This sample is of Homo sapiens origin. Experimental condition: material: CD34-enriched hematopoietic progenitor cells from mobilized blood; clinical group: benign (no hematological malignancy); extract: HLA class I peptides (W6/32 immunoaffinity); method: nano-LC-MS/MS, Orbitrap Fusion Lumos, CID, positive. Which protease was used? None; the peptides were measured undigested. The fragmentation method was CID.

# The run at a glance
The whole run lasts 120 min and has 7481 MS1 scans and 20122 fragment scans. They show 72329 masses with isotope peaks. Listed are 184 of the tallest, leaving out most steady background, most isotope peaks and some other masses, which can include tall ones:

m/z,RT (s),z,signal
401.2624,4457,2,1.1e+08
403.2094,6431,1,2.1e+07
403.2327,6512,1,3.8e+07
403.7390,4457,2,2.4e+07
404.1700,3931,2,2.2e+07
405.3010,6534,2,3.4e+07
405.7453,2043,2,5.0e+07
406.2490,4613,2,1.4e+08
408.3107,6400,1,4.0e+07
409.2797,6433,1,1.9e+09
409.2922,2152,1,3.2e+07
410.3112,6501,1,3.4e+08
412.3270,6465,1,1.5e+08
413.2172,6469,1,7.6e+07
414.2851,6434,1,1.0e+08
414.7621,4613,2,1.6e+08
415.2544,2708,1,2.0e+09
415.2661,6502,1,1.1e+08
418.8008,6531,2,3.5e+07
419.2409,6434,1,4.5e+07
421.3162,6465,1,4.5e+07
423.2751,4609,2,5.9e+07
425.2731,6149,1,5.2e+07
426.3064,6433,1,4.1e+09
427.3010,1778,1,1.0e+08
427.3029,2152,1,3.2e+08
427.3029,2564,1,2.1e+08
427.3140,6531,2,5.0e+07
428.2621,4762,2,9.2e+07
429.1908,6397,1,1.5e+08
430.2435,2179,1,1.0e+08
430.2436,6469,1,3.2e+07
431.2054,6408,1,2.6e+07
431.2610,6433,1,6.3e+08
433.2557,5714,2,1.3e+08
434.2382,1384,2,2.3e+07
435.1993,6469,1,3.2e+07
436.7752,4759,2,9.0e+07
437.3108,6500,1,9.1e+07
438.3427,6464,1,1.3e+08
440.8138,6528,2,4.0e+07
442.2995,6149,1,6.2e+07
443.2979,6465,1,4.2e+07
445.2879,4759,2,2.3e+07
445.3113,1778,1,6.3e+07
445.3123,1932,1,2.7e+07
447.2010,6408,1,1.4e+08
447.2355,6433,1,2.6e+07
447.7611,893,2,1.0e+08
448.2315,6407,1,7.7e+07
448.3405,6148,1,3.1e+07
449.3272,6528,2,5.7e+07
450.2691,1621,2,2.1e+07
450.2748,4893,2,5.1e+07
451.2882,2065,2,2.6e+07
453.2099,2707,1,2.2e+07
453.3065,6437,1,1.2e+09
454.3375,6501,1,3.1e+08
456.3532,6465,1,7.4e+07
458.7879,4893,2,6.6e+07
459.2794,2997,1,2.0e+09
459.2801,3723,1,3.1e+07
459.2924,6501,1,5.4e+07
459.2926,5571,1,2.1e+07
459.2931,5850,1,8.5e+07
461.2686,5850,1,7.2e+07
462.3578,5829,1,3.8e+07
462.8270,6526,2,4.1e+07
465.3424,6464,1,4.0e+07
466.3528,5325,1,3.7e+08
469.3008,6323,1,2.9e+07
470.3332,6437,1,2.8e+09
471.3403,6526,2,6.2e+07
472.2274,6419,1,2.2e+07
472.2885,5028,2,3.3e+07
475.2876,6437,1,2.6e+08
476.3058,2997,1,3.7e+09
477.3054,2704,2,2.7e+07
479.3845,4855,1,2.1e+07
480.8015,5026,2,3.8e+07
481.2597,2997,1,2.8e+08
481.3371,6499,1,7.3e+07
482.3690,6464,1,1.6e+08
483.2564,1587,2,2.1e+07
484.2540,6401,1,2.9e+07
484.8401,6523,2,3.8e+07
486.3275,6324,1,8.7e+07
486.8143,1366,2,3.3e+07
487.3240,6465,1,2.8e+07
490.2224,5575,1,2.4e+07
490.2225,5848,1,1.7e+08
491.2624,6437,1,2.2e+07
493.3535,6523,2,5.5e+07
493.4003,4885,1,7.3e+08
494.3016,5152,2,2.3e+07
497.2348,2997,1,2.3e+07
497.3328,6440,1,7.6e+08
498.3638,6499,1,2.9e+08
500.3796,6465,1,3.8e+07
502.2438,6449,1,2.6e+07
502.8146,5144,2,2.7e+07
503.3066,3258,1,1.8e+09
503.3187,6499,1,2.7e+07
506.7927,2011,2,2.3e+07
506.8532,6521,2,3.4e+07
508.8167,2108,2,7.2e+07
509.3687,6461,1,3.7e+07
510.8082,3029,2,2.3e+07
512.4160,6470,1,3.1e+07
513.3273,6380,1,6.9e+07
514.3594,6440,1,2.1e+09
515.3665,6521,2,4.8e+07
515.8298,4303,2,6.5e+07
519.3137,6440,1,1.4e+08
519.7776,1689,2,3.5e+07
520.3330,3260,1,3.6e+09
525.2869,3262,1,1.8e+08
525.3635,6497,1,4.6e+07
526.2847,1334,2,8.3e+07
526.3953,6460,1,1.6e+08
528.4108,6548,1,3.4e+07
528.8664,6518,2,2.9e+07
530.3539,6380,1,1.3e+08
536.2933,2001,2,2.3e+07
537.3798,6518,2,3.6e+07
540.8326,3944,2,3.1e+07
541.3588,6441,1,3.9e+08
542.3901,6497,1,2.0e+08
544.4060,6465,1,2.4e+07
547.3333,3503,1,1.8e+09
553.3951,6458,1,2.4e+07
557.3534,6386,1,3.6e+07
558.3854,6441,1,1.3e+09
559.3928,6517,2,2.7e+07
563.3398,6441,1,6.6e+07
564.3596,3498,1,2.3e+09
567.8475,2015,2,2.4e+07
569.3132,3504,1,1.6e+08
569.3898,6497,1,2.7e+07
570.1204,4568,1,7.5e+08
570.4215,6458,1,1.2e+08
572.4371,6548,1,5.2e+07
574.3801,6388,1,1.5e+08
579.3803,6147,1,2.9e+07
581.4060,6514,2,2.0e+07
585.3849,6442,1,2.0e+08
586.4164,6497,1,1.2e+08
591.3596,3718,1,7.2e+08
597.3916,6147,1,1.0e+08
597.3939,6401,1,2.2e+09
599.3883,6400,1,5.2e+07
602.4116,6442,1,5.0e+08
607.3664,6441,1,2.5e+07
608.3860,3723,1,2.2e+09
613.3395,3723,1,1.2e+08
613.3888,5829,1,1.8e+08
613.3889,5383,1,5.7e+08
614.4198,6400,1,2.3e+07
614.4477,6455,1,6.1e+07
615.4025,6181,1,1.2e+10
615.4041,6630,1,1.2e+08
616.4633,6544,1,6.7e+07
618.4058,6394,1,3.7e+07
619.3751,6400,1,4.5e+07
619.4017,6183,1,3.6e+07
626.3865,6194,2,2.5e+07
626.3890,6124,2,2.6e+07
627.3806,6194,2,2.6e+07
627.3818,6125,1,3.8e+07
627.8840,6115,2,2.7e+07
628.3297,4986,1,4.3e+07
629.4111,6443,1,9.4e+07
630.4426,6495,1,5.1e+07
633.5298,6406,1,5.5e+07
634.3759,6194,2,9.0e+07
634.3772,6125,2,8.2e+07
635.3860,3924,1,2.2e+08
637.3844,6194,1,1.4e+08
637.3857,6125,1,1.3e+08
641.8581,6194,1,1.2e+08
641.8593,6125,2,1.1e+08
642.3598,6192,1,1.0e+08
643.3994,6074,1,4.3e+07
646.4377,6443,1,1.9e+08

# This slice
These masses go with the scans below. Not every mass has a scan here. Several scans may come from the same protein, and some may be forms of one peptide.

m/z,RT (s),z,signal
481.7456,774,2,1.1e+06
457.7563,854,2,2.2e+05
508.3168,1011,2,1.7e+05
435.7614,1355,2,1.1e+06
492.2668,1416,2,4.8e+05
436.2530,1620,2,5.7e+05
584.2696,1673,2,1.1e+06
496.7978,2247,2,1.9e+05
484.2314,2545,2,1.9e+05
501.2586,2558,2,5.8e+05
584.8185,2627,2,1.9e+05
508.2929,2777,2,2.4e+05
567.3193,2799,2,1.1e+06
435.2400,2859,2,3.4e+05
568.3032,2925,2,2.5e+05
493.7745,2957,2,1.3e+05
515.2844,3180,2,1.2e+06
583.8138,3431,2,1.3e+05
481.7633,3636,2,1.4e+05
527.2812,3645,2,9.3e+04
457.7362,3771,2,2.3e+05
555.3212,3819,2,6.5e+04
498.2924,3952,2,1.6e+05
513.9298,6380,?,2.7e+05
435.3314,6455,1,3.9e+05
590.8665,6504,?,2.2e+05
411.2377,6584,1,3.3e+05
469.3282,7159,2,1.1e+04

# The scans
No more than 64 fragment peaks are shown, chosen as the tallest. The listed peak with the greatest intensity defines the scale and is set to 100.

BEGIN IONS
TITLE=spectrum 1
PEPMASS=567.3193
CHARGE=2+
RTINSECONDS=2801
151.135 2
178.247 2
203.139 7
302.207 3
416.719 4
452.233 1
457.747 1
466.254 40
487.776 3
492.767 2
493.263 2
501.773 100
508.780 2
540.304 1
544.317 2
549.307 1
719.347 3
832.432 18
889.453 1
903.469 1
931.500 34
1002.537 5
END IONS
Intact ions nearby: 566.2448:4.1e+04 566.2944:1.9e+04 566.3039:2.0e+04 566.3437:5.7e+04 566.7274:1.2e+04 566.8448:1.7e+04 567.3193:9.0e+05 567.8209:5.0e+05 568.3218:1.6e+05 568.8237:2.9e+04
Marked peaks:
* 203.139 = y2
* 302.207 = y3
* 416.719 = b7++
* 466.254 = b8++
* 492.767 = b9-H2O++
* 493.263 = b9-NH3++
* 501.773 = b9++
* 719.347 = b6
* 832.432 = b7
* 931.500 = b8
* 1002.537 = b9
Sequences that fit:
1. RPSSQYIVAL [0.90]
From: Putative L-type amino acid transporter 1-like protein IMAA (SLC7A5P2, Q9GIP4) (or a close relative)

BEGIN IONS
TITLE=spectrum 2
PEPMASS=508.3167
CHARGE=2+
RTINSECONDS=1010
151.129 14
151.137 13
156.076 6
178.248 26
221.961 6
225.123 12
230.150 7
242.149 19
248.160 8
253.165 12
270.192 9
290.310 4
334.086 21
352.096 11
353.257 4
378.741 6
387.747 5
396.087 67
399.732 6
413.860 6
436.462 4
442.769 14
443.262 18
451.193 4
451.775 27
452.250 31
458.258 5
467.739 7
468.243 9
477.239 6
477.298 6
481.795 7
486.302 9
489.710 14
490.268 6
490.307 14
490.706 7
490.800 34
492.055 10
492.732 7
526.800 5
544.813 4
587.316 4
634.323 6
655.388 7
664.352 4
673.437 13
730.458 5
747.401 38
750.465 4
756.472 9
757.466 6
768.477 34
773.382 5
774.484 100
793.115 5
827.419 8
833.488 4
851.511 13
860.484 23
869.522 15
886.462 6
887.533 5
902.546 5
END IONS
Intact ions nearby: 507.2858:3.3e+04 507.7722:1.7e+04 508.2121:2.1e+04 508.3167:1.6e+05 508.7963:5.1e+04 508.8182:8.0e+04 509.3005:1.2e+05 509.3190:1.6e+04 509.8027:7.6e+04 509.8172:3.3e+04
Marked peaks:
* 225.123 = b2-NH3
* 230.150 = y2-H2O
* 242.149 = b2
* 248.160 = y2
* 378.741 = y7-H2O++
* 387.747 = y7++
* 442.769 = y8-H2O++
* 443.262 = y8-NH3++
* 451.775 = y8++
* 655.388 = b6
* 673.437 = y6
* 750.465 = b7-H2O
* 756.472 = y7-H2O
* 757.466 = y7-NH3
* 768.477 = b7
* 774.484 = y7
* 851.511 = b8-H2O
* 869.522 = b8
* 902.546 = y8
Sequences that fit:
1. IQTGRVLTK [0.99]
From: Pre-mRNA-processing factor 19 (PRPF19, Q9UMS4)

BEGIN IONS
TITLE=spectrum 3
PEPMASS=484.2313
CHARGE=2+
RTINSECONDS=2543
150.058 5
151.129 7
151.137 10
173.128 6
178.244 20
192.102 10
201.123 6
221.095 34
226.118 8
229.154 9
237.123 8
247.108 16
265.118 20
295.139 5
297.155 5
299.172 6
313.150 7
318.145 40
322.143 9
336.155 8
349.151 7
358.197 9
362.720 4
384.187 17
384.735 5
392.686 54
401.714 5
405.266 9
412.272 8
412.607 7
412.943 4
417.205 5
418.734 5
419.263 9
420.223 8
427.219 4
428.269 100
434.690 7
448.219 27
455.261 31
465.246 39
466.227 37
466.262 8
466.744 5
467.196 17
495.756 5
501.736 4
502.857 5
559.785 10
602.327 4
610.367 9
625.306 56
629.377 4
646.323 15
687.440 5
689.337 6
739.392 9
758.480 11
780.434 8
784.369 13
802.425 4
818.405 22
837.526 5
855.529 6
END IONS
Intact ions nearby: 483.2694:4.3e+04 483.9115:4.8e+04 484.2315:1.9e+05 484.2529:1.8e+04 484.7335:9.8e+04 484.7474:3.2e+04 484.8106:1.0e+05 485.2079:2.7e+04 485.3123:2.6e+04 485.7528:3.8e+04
Marked peaks:
* 150.058 = y1
* 221.095 = y2
* 295.139 = b3-H2O
* 297.155 = int PQA
* 299.172 = int QAV
* 313.150 = b3
* 318.145 = int YTA-H2O
* 322.143 = y3
* 336.155 = int YTA
* 384.187 = b4
* 465.246 = b5-H2O
* 466.227 = b5-NH3
* 467.196 = y4-H2O
* 646.323 = b6
* 818.405 = b8
Sequences that fit:
1. SPQAVYTAM [0.99]
From: R3H domain-containing protein 4 (R3HDM4, Q96D70)

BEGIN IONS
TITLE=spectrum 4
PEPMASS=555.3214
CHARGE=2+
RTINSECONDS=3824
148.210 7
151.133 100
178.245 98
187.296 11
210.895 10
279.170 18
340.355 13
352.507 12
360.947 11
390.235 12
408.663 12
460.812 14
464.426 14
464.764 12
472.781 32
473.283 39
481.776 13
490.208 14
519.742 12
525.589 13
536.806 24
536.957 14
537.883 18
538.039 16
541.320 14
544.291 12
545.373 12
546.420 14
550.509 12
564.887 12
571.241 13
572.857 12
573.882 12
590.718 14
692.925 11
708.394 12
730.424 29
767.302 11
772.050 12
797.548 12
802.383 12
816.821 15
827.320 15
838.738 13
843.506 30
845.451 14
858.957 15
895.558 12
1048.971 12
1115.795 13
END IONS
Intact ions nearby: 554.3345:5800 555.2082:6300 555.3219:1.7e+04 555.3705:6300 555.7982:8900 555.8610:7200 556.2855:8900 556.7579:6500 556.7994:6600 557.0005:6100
Marked peaks: no assignments
Sequences that fit: no reliable match

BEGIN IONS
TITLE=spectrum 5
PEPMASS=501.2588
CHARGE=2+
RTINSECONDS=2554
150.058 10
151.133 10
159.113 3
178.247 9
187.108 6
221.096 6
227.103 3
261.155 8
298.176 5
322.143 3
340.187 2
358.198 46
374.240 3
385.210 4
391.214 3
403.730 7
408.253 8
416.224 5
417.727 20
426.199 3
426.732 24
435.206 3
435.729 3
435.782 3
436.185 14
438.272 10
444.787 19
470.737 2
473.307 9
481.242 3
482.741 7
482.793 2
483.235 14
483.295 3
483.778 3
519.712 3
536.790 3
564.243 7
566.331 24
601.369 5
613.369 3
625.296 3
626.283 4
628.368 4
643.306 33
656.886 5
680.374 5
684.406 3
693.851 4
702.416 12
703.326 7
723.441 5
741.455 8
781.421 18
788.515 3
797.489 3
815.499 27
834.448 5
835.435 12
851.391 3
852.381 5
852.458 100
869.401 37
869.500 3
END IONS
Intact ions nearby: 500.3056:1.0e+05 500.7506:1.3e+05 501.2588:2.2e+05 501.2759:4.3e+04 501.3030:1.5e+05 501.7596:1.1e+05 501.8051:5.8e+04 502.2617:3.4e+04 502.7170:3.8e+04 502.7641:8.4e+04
Marked peaks:
* 150.058 = y1
* 221.096 = y2
* 322.143 = y3
* 436.185 = y4
* 438.272 = b4
* 564.243 = y5
* 566.331 = b5
* 680.374 = b6
* 781.421 = b7
* 834.448 = b8-H2O
* 835.435 = b8-NH3
* 852.458 = b8
Sequences that fit:
1. LPQVQNTAM [0.99]
From: RNA-binding protein 4 (RBM4, Q9BWF3)

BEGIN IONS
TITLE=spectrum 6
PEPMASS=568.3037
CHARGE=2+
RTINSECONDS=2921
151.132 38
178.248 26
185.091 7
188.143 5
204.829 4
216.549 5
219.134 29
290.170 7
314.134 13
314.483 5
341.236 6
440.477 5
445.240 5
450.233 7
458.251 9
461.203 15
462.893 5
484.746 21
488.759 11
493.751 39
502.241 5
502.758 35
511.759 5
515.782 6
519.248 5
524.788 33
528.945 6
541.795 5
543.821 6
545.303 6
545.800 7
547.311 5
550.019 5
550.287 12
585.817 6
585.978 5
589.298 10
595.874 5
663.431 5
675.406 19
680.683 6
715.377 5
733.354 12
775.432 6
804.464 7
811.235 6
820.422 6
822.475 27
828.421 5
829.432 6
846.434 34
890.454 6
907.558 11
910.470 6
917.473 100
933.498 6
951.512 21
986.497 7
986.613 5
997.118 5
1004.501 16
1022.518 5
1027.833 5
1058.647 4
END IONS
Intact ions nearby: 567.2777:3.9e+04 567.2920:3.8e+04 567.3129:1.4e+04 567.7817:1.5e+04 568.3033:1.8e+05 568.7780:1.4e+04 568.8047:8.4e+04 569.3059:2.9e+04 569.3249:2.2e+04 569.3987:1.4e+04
Marked peaks:
* 185.091 = b2
* 219.134 = y2
* 290.170 = y3
* 314.134 = b3
* 450.233 = b9-H2O++
* 461.203 = b4
* 493.751 = b10-H2O++
* 502.758 = b10++
* 515.782 = y10-H2O++
* 524.788 = y10++
* 547.311 = y6
* 589.298 = b5
* 675.406 = y7
* 733.354 = b7
* 804.464 = y8-H2O
* 822.475 = y8
* 828.421 = b8-H2O
* 846.434 = b8
* 917.473 = b9
* 933.498 = y9-H2O
* 951.512 = y9
* 986.497 = b10-H2O
* 1004.501 = b10
Sequences that fit:
1. SPEFKGSLASL [0.99]
From: Ras and Rab interactor 3 (RIN3, Q8TB24)

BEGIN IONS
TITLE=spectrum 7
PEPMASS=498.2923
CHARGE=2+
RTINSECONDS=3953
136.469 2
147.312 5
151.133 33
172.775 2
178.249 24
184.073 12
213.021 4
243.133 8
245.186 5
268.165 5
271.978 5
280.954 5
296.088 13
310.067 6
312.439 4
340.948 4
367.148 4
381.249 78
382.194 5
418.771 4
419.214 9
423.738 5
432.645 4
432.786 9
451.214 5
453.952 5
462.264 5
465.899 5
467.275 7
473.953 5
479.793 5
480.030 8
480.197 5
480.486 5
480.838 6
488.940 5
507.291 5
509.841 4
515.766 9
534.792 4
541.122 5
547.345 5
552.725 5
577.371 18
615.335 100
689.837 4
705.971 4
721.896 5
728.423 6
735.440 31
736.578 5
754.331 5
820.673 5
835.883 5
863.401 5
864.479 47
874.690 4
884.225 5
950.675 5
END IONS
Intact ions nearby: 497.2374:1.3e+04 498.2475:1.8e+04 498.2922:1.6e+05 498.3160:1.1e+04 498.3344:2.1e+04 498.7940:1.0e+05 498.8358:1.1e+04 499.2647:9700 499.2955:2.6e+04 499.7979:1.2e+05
Marked peaks:
* 243.133 = y2-H2O
* 268.165 = b3
* 381.249 = b4
* 419.214 = y4
* 577.371 = b6
* 615.335 = y6
* 728.423 = y7
* 735.440 = b8
* 864.479 = b9
Sequences that fit:
1. APVLPVGTEL [0.99]
From: Serine/threonine-protein kinase WNK1 (WNK1, Q9H4A3)

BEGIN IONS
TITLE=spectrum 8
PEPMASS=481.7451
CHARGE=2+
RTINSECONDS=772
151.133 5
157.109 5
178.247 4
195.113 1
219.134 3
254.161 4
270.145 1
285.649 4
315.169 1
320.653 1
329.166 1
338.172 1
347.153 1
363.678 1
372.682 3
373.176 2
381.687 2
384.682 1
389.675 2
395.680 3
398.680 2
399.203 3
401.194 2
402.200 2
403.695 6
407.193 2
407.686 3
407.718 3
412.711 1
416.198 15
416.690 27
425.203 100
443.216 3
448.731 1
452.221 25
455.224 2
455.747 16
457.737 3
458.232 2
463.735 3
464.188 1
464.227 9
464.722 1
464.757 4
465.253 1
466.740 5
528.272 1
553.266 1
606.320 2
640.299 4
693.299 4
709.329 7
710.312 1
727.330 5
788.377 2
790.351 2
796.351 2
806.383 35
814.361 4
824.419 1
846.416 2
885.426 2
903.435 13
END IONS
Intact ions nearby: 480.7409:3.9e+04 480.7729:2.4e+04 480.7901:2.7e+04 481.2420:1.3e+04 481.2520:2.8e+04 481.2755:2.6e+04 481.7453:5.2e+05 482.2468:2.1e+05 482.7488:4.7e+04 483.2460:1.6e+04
Marked peaks:
* 219.134 = y2
* 254.161 = b2
* 285.649 = b5++
* 320.653 = b6-NH3++
* 329.166 = b6++
* 363.678 = b7-H2O++
* 372.682 = b7++
* 403.695 = y8++
* 407.193 = b8-H2O++
* 407.686 = b8-NH3++
* 416.198 = b8++
* 553.266 = b5-NH3
* 606.320 = y6
* 640.299 = b6-NH3
* 709.329 = y7
* 727.330 = b7-NH3
* 788.377 = y8-H2O
* 806.383 = y8
* 814.361 = b8-NH3
Sequences that fit:
1. RPCGRSSSL [0.99]
From: Rho guanine nucleotide exchange factor 6 (ARHGEF6, Q15052)

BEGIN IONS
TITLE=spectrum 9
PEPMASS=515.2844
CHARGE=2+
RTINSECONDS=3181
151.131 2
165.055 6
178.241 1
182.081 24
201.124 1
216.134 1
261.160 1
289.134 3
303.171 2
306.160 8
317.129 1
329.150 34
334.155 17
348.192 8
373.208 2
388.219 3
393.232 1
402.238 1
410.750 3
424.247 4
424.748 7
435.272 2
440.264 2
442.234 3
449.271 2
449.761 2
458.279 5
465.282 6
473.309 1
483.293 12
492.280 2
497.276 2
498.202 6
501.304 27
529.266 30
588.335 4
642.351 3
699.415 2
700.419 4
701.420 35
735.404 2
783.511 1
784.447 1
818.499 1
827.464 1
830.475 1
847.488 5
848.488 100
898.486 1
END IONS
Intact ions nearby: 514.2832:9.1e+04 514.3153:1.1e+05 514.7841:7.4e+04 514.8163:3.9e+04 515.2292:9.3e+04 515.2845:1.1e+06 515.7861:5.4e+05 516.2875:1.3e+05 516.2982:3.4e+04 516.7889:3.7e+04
Marked peaks:
* 182.081 = y1
* 201.124 = int IS
* 216.134 = b2
* 261.160 = int LF
* 329.150 = y2
* 348.192 = int SLF
* 373.208 = int STAI
* 388.219 = b4
* 424.748 = b8++
* 442.234 = y3
* 473.309 = a5
* 483.293 = b5-H2O
* 501.304 = b5
* 529.266 = y4
* 588.335 = b6
* 642.351 = y5
* 701.420 = b7
* 830.475 = b8-H2O
* 848.488 = b8
Sequences that fit:
1. KSTAISLFY [0.99]
From: Elongation factor 2 (EEF2, P13639)

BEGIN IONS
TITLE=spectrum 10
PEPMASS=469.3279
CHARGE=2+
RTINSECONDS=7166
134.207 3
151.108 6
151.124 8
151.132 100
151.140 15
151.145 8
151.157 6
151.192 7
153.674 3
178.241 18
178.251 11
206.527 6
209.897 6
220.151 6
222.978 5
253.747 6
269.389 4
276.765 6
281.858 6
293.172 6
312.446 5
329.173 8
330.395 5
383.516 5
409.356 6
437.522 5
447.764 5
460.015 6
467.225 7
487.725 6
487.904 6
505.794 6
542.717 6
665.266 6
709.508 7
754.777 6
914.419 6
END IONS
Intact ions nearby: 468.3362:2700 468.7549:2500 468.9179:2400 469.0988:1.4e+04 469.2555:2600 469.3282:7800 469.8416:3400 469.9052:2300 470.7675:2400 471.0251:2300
Marked peaks: no assignments
Sequences that fit: no reliable match

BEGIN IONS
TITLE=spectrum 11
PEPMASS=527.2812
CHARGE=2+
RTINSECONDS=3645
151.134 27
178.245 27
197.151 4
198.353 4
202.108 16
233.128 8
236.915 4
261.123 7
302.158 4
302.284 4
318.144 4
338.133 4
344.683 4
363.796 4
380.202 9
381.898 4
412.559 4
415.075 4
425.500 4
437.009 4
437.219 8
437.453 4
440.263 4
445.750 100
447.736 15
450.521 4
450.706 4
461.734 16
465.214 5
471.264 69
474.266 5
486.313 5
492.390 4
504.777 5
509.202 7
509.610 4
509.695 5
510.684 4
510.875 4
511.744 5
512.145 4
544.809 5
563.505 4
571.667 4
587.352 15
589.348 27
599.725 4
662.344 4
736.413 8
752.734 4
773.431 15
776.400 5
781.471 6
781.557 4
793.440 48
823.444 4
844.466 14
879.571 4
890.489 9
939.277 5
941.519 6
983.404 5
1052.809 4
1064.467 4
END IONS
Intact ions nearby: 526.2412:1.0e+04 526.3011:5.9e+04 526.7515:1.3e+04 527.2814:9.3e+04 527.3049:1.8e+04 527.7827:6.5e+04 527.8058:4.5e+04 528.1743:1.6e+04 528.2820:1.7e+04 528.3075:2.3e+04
Marked peaks:
* 233.128 = a2
* 261.123 = b2
* 318.144 = b3
* 437.219 = a4
* 445.750 = y8++
* 461.734 = b8++
* 465.214 = b4
* 589.348 = y5
* 736.413 = y6
* 793.440 = y7
* 890.489 = y8
Sequences that fit:
1. YPGFMRVAL [0.99]
From: Serrate RNA effector molecule homolog (SRRT, Q9BXP5)

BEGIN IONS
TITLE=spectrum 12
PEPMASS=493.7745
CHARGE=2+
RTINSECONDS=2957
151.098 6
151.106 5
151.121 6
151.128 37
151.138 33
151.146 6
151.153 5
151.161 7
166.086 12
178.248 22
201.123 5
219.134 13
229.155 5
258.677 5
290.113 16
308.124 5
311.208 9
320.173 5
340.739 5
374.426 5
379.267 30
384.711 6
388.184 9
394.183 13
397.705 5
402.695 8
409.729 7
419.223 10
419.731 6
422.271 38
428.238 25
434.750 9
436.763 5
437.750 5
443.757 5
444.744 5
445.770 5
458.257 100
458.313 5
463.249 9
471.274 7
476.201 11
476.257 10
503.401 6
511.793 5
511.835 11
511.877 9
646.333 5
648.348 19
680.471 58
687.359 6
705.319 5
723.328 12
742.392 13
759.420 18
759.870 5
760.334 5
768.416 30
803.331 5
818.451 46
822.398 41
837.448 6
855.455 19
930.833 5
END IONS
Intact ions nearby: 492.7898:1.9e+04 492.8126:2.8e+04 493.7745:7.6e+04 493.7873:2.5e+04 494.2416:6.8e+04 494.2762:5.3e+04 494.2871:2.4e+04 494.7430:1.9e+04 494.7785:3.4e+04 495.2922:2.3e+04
Marked peaks:
* 201.123 = y2-H2O
* 219.134 = y2
* 384.711 = b7++
* 409.729 = y7++
* 419.223 = b8-H2O++
* 458.257 = y8++
* 648.348 = y5
* 768.416 = b7
* 818.451 = y7
* 855.455 = b8
Sequences that fit:
1. APGIRSWSL [0.99]
From: Cytochrome b-245 chaperone 1 (CYBC1, Q9BQA9)

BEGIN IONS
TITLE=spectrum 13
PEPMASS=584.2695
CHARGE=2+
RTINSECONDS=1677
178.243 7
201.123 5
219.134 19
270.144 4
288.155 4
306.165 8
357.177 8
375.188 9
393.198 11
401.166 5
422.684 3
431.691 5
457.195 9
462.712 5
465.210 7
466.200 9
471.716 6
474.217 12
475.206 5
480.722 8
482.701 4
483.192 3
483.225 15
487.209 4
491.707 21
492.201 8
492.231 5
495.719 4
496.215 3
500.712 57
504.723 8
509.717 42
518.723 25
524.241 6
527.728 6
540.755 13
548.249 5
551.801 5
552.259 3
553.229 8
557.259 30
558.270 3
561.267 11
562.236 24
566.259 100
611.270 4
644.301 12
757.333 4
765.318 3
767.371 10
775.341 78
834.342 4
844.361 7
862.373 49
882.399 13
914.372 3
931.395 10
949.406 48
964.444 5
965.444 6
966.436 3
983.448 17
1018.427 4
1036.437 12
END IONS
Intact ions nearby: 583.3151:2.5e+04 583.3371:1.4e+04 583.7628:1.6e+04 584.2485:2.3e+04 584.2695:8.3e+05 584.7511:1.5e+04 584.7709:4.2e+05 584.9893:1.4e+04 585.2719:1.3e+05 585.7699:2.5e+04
Marked peaks:
* 201.123 = y2-H2O
* 219.134 = y2
* 288.155 = y3-H2O
* 306.165 = y3
* 375.188 = y4-H2O
* 393.198 = y4
* 401.166 = b4
* 422.684 = b8-H2O++
* 431.691 = b8++
* 466.200 = b9-H2O++
* 475.206 = b9++
* 483.225 = y9-H2O++
* 492.231 = y9++
* 509.717 = b10-H2O++
* 518.723 = b10++
* 524.241 = y5
* 540.755 = y10++
* 611.270 = y6
* 644.301 = b6
* 757.333 = b7-H2O
* 767.371 = y7
* 775.341 = b7
* 844.361 = b8-H2O
* 862.373 = b8
* 882.399 = y8
* 931.395 = b9-H2O
* 949.406 = b9
* 965.444 = y9-H2O
* 983.448 = y9
* 1018.427 = b10-H2O
* 1036.437 = b10
Sequences that fit:
1. SPTDRSMSSSL [0.99]
From: Mediator of RNA polymerase II transcription subunit 24 (MED24, O75448)

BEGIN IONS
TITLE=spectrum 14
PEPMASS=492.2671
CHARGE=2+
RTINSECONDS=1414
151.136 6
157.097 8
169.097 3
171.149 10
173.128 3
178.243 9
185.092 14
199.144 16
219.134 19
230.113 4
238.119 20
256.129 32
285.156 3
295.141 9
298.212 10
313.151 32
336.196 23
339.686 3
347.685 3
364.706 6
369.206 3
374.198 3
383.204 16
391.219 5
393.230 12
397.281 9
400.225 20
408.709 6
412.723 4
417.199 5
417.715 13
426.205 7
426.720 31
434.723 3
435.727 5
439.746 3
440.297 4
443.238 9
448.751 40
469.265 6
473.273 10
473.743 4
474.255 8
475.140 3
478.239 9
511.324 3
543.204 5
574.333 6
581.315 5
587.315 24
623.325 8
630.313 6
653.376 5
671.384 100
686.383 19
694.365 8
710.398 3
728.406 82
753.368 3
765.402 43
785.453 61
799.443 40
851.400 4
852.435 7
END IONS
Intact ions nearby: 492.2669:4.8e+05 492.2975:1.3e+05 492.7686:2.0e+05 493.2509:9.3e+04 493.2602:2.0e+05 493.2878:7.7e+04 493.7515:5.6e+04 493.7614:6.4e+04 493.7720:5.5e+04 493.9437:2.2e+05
Marked peaks:
* 157.097 = a2
* 169.097 = int PA
* 185.092 = b2
* 219.134 = y2
* 230.113 = int AAS
* 238.119 = b3-H2O
* 256.129 = b3
* 285.156 = a4
* 295.141 = b4-H2O
* 313.151 = b4
* 336.196 = y7++
* 347.685 = b8++
* 364.706 = y8++
* 374.198 = b9-H2O++
* 383.204 = b9++
* 391.219 = y9-H2O++
* 400.225 = y9++
* 417.715 = b10-H2O++
* 426.720 = b10++
* 439.746 = y10-H2O++
* 448.751 = y10++
* 574.333 = y6
* 623.325 = b7
* 653.376 = y7-H2O
* 671.384 = y7
* 694.365 = b8
* 710.398 = y8-H2O
* 728.406 = y8
* 765.402 = b9
* 799.443 = y9
* 852.435 = b10
Sequences that fit:
1. SPAGPGRAASL [0.99]
From: Small ribosomal subunit protein mS38 (AURKAIP1, Q9NWT8)

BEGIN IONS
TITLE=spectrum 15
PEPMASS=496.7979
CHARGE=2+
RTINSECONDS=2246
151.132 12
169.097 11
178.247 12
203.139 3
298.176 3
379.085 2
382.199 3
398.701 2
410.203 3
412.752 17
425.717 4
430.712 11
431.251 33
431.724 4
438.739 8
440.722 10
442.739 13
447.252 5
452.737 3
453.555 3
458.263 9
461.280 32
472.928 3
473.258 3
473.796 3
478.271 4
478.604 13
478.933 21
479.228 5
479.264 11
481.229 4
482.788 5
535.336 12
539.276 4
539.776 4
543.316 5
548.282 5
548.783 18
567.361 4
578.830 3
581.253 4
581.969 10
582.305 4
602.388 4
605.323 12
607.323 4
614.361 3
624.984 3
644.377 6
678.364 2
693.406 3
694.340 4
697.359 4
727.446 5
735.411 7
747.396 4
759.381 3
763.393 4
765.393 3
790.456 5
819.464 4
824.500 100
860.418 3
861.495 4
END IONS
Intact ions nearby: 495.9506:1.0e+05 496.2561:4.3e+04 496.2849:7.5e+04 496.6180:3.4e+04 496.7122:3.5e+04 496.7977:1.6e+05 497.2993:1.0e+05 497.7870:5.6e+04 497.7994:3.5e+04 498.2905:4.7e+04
Marked peaks:
* 169.097 = b2
* 203.139 = y2
* 412.752 = y8++
* 431.251 = b9++
* 458.263 = y5
* 461.280 = y9++
* 535.336 = b5
* 614.361 = y6
* 727.446 = y7
* 790.456 = b8
* 824.500 = y8
* 861.495 = b9
Sequences that fit:
1. APPLRPSAAL [0.99]
From: Rho guanine nucleotide exchange factor 6 (ARHGEF6, Q15052) (or a close relative)

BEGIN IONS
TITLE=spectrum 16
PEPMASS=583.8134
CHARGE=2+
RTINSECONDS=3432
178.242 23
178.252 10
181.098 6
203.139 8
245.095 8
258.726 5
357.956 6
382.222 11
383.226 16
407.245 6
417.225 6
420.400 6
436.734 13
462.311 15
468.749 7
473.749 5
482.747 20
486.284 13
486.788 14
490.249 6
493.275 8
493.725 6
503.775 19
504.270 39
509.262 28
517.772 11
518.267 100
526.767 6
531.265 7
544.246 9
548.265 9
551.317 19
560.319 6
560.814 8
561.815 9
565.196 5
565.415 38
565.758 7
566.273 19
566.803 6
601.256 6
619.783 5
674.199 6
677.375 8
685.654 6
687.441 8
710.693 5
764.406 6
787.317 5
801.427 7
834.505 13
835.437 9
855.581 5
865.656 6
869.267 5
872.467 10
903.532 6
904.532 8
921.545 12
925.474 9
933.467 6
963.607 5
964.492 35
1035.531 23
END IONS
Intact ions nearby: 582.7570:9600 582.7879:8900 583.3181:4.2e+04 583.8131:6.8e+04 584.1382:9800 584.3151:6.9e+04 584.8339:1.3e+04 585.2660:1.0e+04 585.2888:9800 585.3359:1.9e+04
Marked peaks:
* 203.139 = y2
* 417.225 = b3
* 473.749 = b8-H2O++
* 482.747 = b8++
* 490.249 = y5
* 493.275 = y9-H2O++
* 509.262 = b9-H2O++
* 518.267 = b9++
* 677.375 = b5
* 764.406 = b6
* 835.437 = b7
* 964.492 = b8
* 1035.531 = b9
Sequences that fit:
1. YPRFLSAEAI [0.99]
From: Serine/threonine-protein kinase N1 (PKN1, Q16512)

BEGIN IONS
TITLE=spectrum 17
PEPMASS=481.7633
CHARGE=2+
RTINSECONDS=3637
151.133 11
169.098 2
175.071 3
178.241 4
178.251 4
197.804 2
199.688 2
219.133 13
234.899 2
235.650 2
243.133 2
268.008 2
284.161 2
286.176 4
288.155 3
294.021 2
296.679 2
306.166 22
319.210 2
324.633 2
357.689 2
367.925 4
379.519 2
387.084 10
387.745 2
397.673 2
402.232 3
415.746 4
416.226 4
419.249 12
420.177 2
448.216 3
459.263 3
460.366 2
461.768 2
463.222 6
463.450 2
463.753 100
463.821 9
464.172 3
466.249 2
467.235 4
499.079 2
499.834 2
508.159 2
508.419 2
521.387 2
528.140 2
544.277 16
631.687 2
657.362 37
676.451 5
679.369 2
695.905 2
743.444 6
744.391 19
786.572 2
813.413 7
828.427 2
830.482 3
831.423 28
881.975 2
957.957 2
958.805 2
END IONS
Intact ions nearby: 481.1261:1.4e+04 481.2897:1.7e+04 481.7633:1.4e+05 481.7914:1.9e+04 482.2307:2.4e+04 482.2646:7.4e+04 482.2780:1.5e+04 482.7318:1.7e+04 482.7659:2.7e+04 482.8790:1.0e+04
Marked peaks:
* 219.133 = y2
* 284.161 = b3
* 288.155 = y3-H2O
* 306.166 = y3
* 419.249 = y4
* 544.277 = b5
* 657.362 = b6
* 679.369 = y6
* 744.391 = b7
* 813.413 = b8-H2O
* 831.423 = b8
Sequences that fit:
1. VPSPYLSSL [0.98]
From: INO80 complex subunit E (INO80E, Q8NBZ0)

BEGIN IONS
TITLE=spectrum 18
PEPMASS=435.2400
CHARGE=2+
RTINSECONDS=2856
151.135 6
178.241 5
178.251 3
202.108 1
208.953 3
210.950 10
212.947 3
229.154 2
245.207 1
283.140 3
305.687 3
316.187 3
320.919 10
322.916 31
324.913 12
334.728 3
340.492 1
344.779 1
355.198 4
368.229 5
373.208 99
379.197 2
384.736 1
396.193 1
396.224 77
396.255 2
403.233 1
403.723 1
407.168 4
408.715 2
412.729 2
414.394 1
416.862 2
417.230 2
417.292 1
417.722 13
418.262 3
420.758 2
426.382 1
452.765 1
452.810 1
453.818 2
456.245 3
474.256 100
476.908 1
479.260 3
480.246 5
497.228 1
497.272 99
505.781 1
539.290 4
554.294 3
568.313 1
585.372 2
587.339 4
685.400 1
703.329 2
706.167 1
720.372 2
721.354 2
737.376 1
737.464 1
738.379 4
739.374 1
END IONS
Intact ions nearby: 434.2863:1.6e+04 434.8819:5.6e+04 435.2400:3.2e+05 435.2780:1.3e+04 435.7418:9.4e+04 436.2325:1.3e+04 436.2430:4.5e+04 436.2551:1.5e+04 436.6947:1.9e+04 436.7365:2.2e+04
Marked peaks:
* 283.140 = b3
* 316.187 = y3
* 355.198 = y4-H2O
* 368.229 = a4
* 373.208 = y4
* 379.197 = b4-NH3
* 396.224 = b4
* 456.245 = y5-H2O
* 474.256 = y5
* 479.260 = b5-H2O
* 480.246 = b5-NH3
* 497.272 = b5
* 554.294 = b6
* 587.339 = y6
* 720.372 = b8-H2O
* 721.354 = b8-NH3
* 738.379 = b8
Sequences that fit:
1. GPQITGPSL [0.99]
From: Neuroblast differentiation-associated protein AHNAK (AHNAK, Q09666)

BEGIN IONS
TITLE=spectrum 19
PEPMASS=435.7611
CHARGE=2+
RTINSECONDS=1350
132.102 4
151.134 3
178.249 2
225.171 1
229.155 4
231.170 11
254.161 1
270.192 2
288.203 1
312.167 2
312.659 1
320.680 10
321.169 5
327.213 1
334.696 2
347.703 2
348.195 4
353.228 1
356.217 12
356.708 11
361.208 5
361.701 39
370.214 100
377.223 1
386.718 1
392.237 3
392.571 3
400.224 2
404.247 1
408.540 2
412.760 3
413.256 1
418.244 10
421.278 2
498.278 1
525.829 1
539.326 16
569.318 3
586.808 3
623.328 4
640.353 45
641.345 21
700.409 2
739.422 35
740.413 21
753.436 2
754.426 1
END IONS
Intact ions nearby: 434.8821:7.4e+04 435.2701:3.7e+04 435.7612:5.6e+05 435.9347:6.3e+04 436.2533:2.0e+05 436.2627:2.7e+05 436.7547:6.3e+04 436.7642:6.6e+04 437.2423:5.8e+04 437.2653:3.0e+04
Marked peaks:
* 132.102 = y1
* 231.170 = y2
* 312.167 = b7-NH3++
* 320.680 = b7++
* 327.213 = b3
* 361.208 = b8-H2O++
* 361.701 = b8-NH3++
* 370.214 = b8++
* 498.278 = b5
* 569.318 = b6
* 623.328 = b7-NH3
* 640.353 = b7
* 700.409 = y7
* 739.422 = b8
Sequences that fit:
1. AVRGNAAVL [0.99]
From: ER membrane protein complex subunit 6 (EMC6, Q9BV81)

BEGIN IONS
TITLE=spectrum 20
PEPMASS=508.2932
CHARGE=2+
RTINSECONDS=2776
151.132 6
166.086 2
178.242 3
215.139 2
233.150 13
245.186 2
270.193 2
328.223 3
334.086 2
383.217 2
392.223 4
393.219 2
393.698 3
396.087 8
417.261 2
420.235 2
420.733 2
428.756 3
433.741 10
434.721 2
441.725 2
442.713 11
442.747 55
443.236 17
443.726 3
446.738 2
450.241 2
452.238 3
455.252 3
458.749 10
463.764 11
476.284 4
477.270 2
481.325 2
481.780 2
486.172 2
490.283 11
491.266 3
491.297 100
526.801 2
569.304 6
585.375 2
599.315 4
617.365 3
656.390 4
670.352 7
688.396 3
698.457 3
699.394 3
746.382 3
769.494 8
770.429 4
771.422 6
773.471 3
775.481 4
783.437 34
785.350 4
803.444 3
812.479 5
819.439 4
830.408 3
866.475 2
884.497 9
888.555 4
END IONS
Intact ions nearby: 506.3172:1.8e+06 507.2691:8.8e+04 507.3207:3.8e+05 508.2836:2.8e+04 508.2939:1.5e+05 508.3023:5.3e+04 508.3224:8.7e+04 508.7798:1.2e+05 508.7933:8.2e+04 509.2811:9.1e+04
Marked peaks:
* 215.139 = y2-H2O
* 233.150 = y2
* 328.223 = y3-H2O
* 383.217 = b7-H2O++
* 392.223 = b7++
* 433.741 = b8-H2O++
* 442.747 = b8++
* 569.304 = b5
* 670.352 = b6
* 783.437 = b7
* 866.475 = b8-H2O
Sequences that fit:
1. RPTDVTLTL [0.99]
From: Multiple C2 and transmembrane domain-containing protein 1 (MCTP1, Q6DN14)

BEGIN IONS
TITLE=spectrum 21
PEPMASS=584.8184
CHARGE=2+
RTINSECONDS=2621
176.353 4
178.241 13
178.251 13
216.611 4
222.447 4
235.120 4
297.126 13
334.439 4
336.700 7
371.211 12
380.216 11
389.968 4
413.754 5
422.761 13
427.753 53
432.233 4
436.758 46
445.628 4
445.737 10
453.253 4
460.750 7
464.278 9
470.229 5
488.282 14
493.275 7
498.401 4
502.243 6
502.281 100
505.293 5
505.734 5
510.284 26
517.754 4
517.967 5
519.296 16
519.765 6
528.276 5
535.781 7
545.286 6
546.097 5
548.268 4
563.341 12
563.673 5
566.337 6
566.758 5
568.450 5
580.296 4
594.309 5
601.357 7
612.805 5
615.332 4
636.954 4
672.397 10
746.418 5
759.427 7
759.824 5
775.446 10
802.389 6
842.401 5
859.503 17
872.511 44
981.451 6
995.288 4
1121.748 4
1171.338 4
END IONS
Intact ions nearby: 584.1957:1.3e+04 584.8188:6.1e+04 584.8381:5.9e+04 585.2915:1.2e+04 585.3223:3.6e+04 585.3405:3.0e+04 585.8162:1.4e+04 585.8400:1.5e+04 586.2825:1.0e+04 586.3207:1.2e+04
Marked peaks:
* 235.120 = int PH
* 297.126 = y2
* 336.700 = b6++
* 371.211 = b7-H2O++
* 380.216 = b7++
* 427.753 = b8-H2O++
* 436.758 = b8++
* 493.275 = b9-H2O++
* 502.281 = b9++
* 519.765 = y9-NH3++
* 528.276 = y9++
* 601.357 = b5
* 672.397 = b6
* 759.427 = b7
* 802.389 = y7
* 872.511 = b8
Sequences that fit:
1. LPRPHASIMF [0.99]
From: ATP-dependent RNA helicase A (DHX9, Q08211)

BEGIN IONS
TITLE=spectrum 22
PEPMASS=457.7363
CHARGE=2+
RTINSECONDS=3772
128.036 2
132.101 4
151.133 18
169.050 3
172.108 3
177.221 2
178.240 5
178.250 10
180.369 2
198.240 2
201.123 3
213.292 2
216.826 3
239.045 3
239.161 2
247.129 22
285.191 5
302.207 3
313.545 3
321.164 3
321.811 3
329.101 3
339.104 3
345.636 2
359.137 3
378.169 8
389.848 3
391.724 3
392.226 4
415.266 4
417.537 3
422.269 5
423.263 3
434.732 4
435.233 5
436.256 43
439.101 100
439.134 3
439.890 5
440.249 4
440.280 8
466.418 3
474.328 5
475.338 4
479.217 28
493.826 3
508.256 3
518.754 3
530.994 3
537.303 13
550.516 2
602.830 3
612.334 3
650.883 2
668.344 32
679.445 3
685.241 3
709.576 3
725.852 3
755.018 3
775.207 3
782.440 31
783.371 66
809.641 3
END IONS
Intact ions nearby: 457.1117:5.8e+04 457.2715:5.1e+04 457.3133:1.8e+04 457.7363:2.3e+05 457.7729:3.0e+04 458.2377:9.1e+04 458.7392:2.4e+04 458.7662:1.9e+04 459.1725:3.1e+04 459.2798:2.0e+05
Marked peaks:
* 132.101 = y1
* 247.129 = y2
* 378.169 = y3
* 436.256 = b5
* 479.217 = y4
* 537.303 = b6
* 668.344 = b7
* 783.371 = b8
Sequences that fit:
1. APGPITMDL [0.99]
From: Rho GDP-dissociation inhibitor 2 (ARHGDIB, P52566)

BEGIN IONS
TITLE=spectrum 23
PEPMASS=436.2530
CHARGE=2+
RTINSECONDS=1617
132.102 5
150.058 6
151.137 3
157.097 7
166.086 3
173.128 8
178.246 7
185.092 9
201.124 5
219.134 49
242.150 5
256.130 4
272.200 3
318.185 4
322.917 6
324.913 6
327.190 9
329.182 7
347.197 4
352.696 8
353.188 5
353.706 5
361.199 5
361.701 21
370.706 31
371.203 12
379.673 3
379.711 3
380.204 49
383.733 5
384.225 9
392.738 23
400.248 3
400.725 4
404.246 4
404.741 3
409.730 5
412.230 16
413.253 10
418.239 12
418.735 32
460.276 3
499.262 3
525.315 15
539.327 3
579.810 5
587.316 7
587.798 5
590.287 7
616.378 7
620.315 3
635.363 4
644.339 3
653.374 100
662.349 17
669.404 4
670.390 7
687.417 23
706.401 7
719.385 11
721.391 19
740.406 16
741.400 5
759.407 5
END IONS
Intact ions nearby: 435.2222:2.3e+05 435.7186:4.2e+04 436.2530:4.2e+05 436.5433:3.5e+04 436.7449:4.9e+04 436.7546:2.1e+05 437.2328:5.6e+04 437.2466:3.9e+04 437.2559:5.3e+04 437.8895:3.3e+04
Marked peaks:
* 132.102 = y1
* 157.097 = a2
* 185.092 = b2
* 201.124 = y2-H2O
* 219.134 = y2
* 242.150 = int LQ
* 256.130 = b3
* 318.185 = b6-H2O++
* 327.190 = b6++
* 329.182 = y3-H2O
* 347.197 = y3
* 361.701 = b7-H2O++
* 370.706 = b7++
* 383.733 = y7-H2O++
* 384.225 = y7-NH3++
* 392.738 = y7++
* 412.230 = b4
* 460.276 = y4
* 525.315 = b5
* 616.378 = y5
* 635.363 = b6-H2O
* 653.374 = b6
* 669.404 = y6-H2O
* 670.390 = y6-NH3
* 687.417 = y6
* 740.406 = b7
Sequences that fit:
1. SPARLQSL [0.99]
From: Protein unc-13 homolog D (UNC13D, Q70J99)

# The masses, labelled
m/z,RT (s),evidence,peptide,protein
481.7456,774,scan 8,RPCGRSSSL,ARHGEF6
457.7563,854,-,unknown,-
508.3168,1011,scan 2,IQTGRVLTK,PRPF19
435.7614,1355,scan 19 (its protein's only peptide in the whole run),AVRGNAAVL,EMC6 (rests on one peptide)
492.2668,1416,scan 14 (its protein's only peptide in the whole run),SPAGPGRAASL,AURKAIP1 (rests on one peptide)
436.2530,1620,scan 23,SPARLQSL,UNC13D
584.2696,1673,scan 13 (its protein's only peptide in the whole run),SPTDRSMSSSL,MED24 (rests on one peptide)
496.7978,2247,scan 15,APPLRPSAAL,ARHGEF6 (or a close relative)
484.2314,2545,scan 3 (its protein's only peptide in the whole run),SPQAVYTAM,R3HDM4 (rests on one peptide)
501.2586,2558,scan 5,LPQVQNTAM,RBM4
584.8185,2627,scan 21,LPRPHASIMF,DHX9
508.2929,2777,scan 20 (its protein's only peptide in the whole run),RPTDVTLTL,MCTP1 (rests on one peptide)
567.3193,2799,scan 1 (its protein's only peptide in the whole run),RPSSQYIVAL,SLC7A5P2 (or a close relative) (rests on one peptide)
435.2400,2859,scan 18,GPQITGPSL,AHNAK
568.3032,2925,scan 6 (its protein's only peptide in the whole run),SPEFKGSLASL,RIN3 (rests on one peptide)
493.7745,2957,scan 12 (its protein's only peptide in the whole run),APGIRSWSL,CYBC1 (rests on one peptide)
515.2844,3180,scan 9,KSTAISLFY,EEF2
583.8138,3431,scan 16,YPRFLSAEAI,PKN1
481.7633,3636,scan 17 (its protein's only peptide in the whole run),VPSPYLSSL,INO80E (rests on one peptide)
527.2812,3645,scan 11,YPGFMRVAL,SRRT
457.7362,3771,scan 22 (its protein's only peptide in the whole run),APGPITMDL,ARHGDIB (rests on one peptide)
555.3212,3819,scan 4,unknown,-
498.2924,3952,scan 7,APVLPVGTEL,WNK1
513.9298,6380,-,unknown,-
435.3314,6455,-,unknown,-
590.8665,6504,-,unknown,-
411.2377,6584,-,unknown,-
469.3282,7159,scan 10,unknown,-

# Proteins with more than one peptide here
- Scans 8 and 15: 2 peptides of Rho guanine nucleotide exchange factor 6 (ARHGEF6, Q15052). These scans cover residues 117-125 and 597-606 of its 776 residues. 1 of the peptides could also come from a close relative.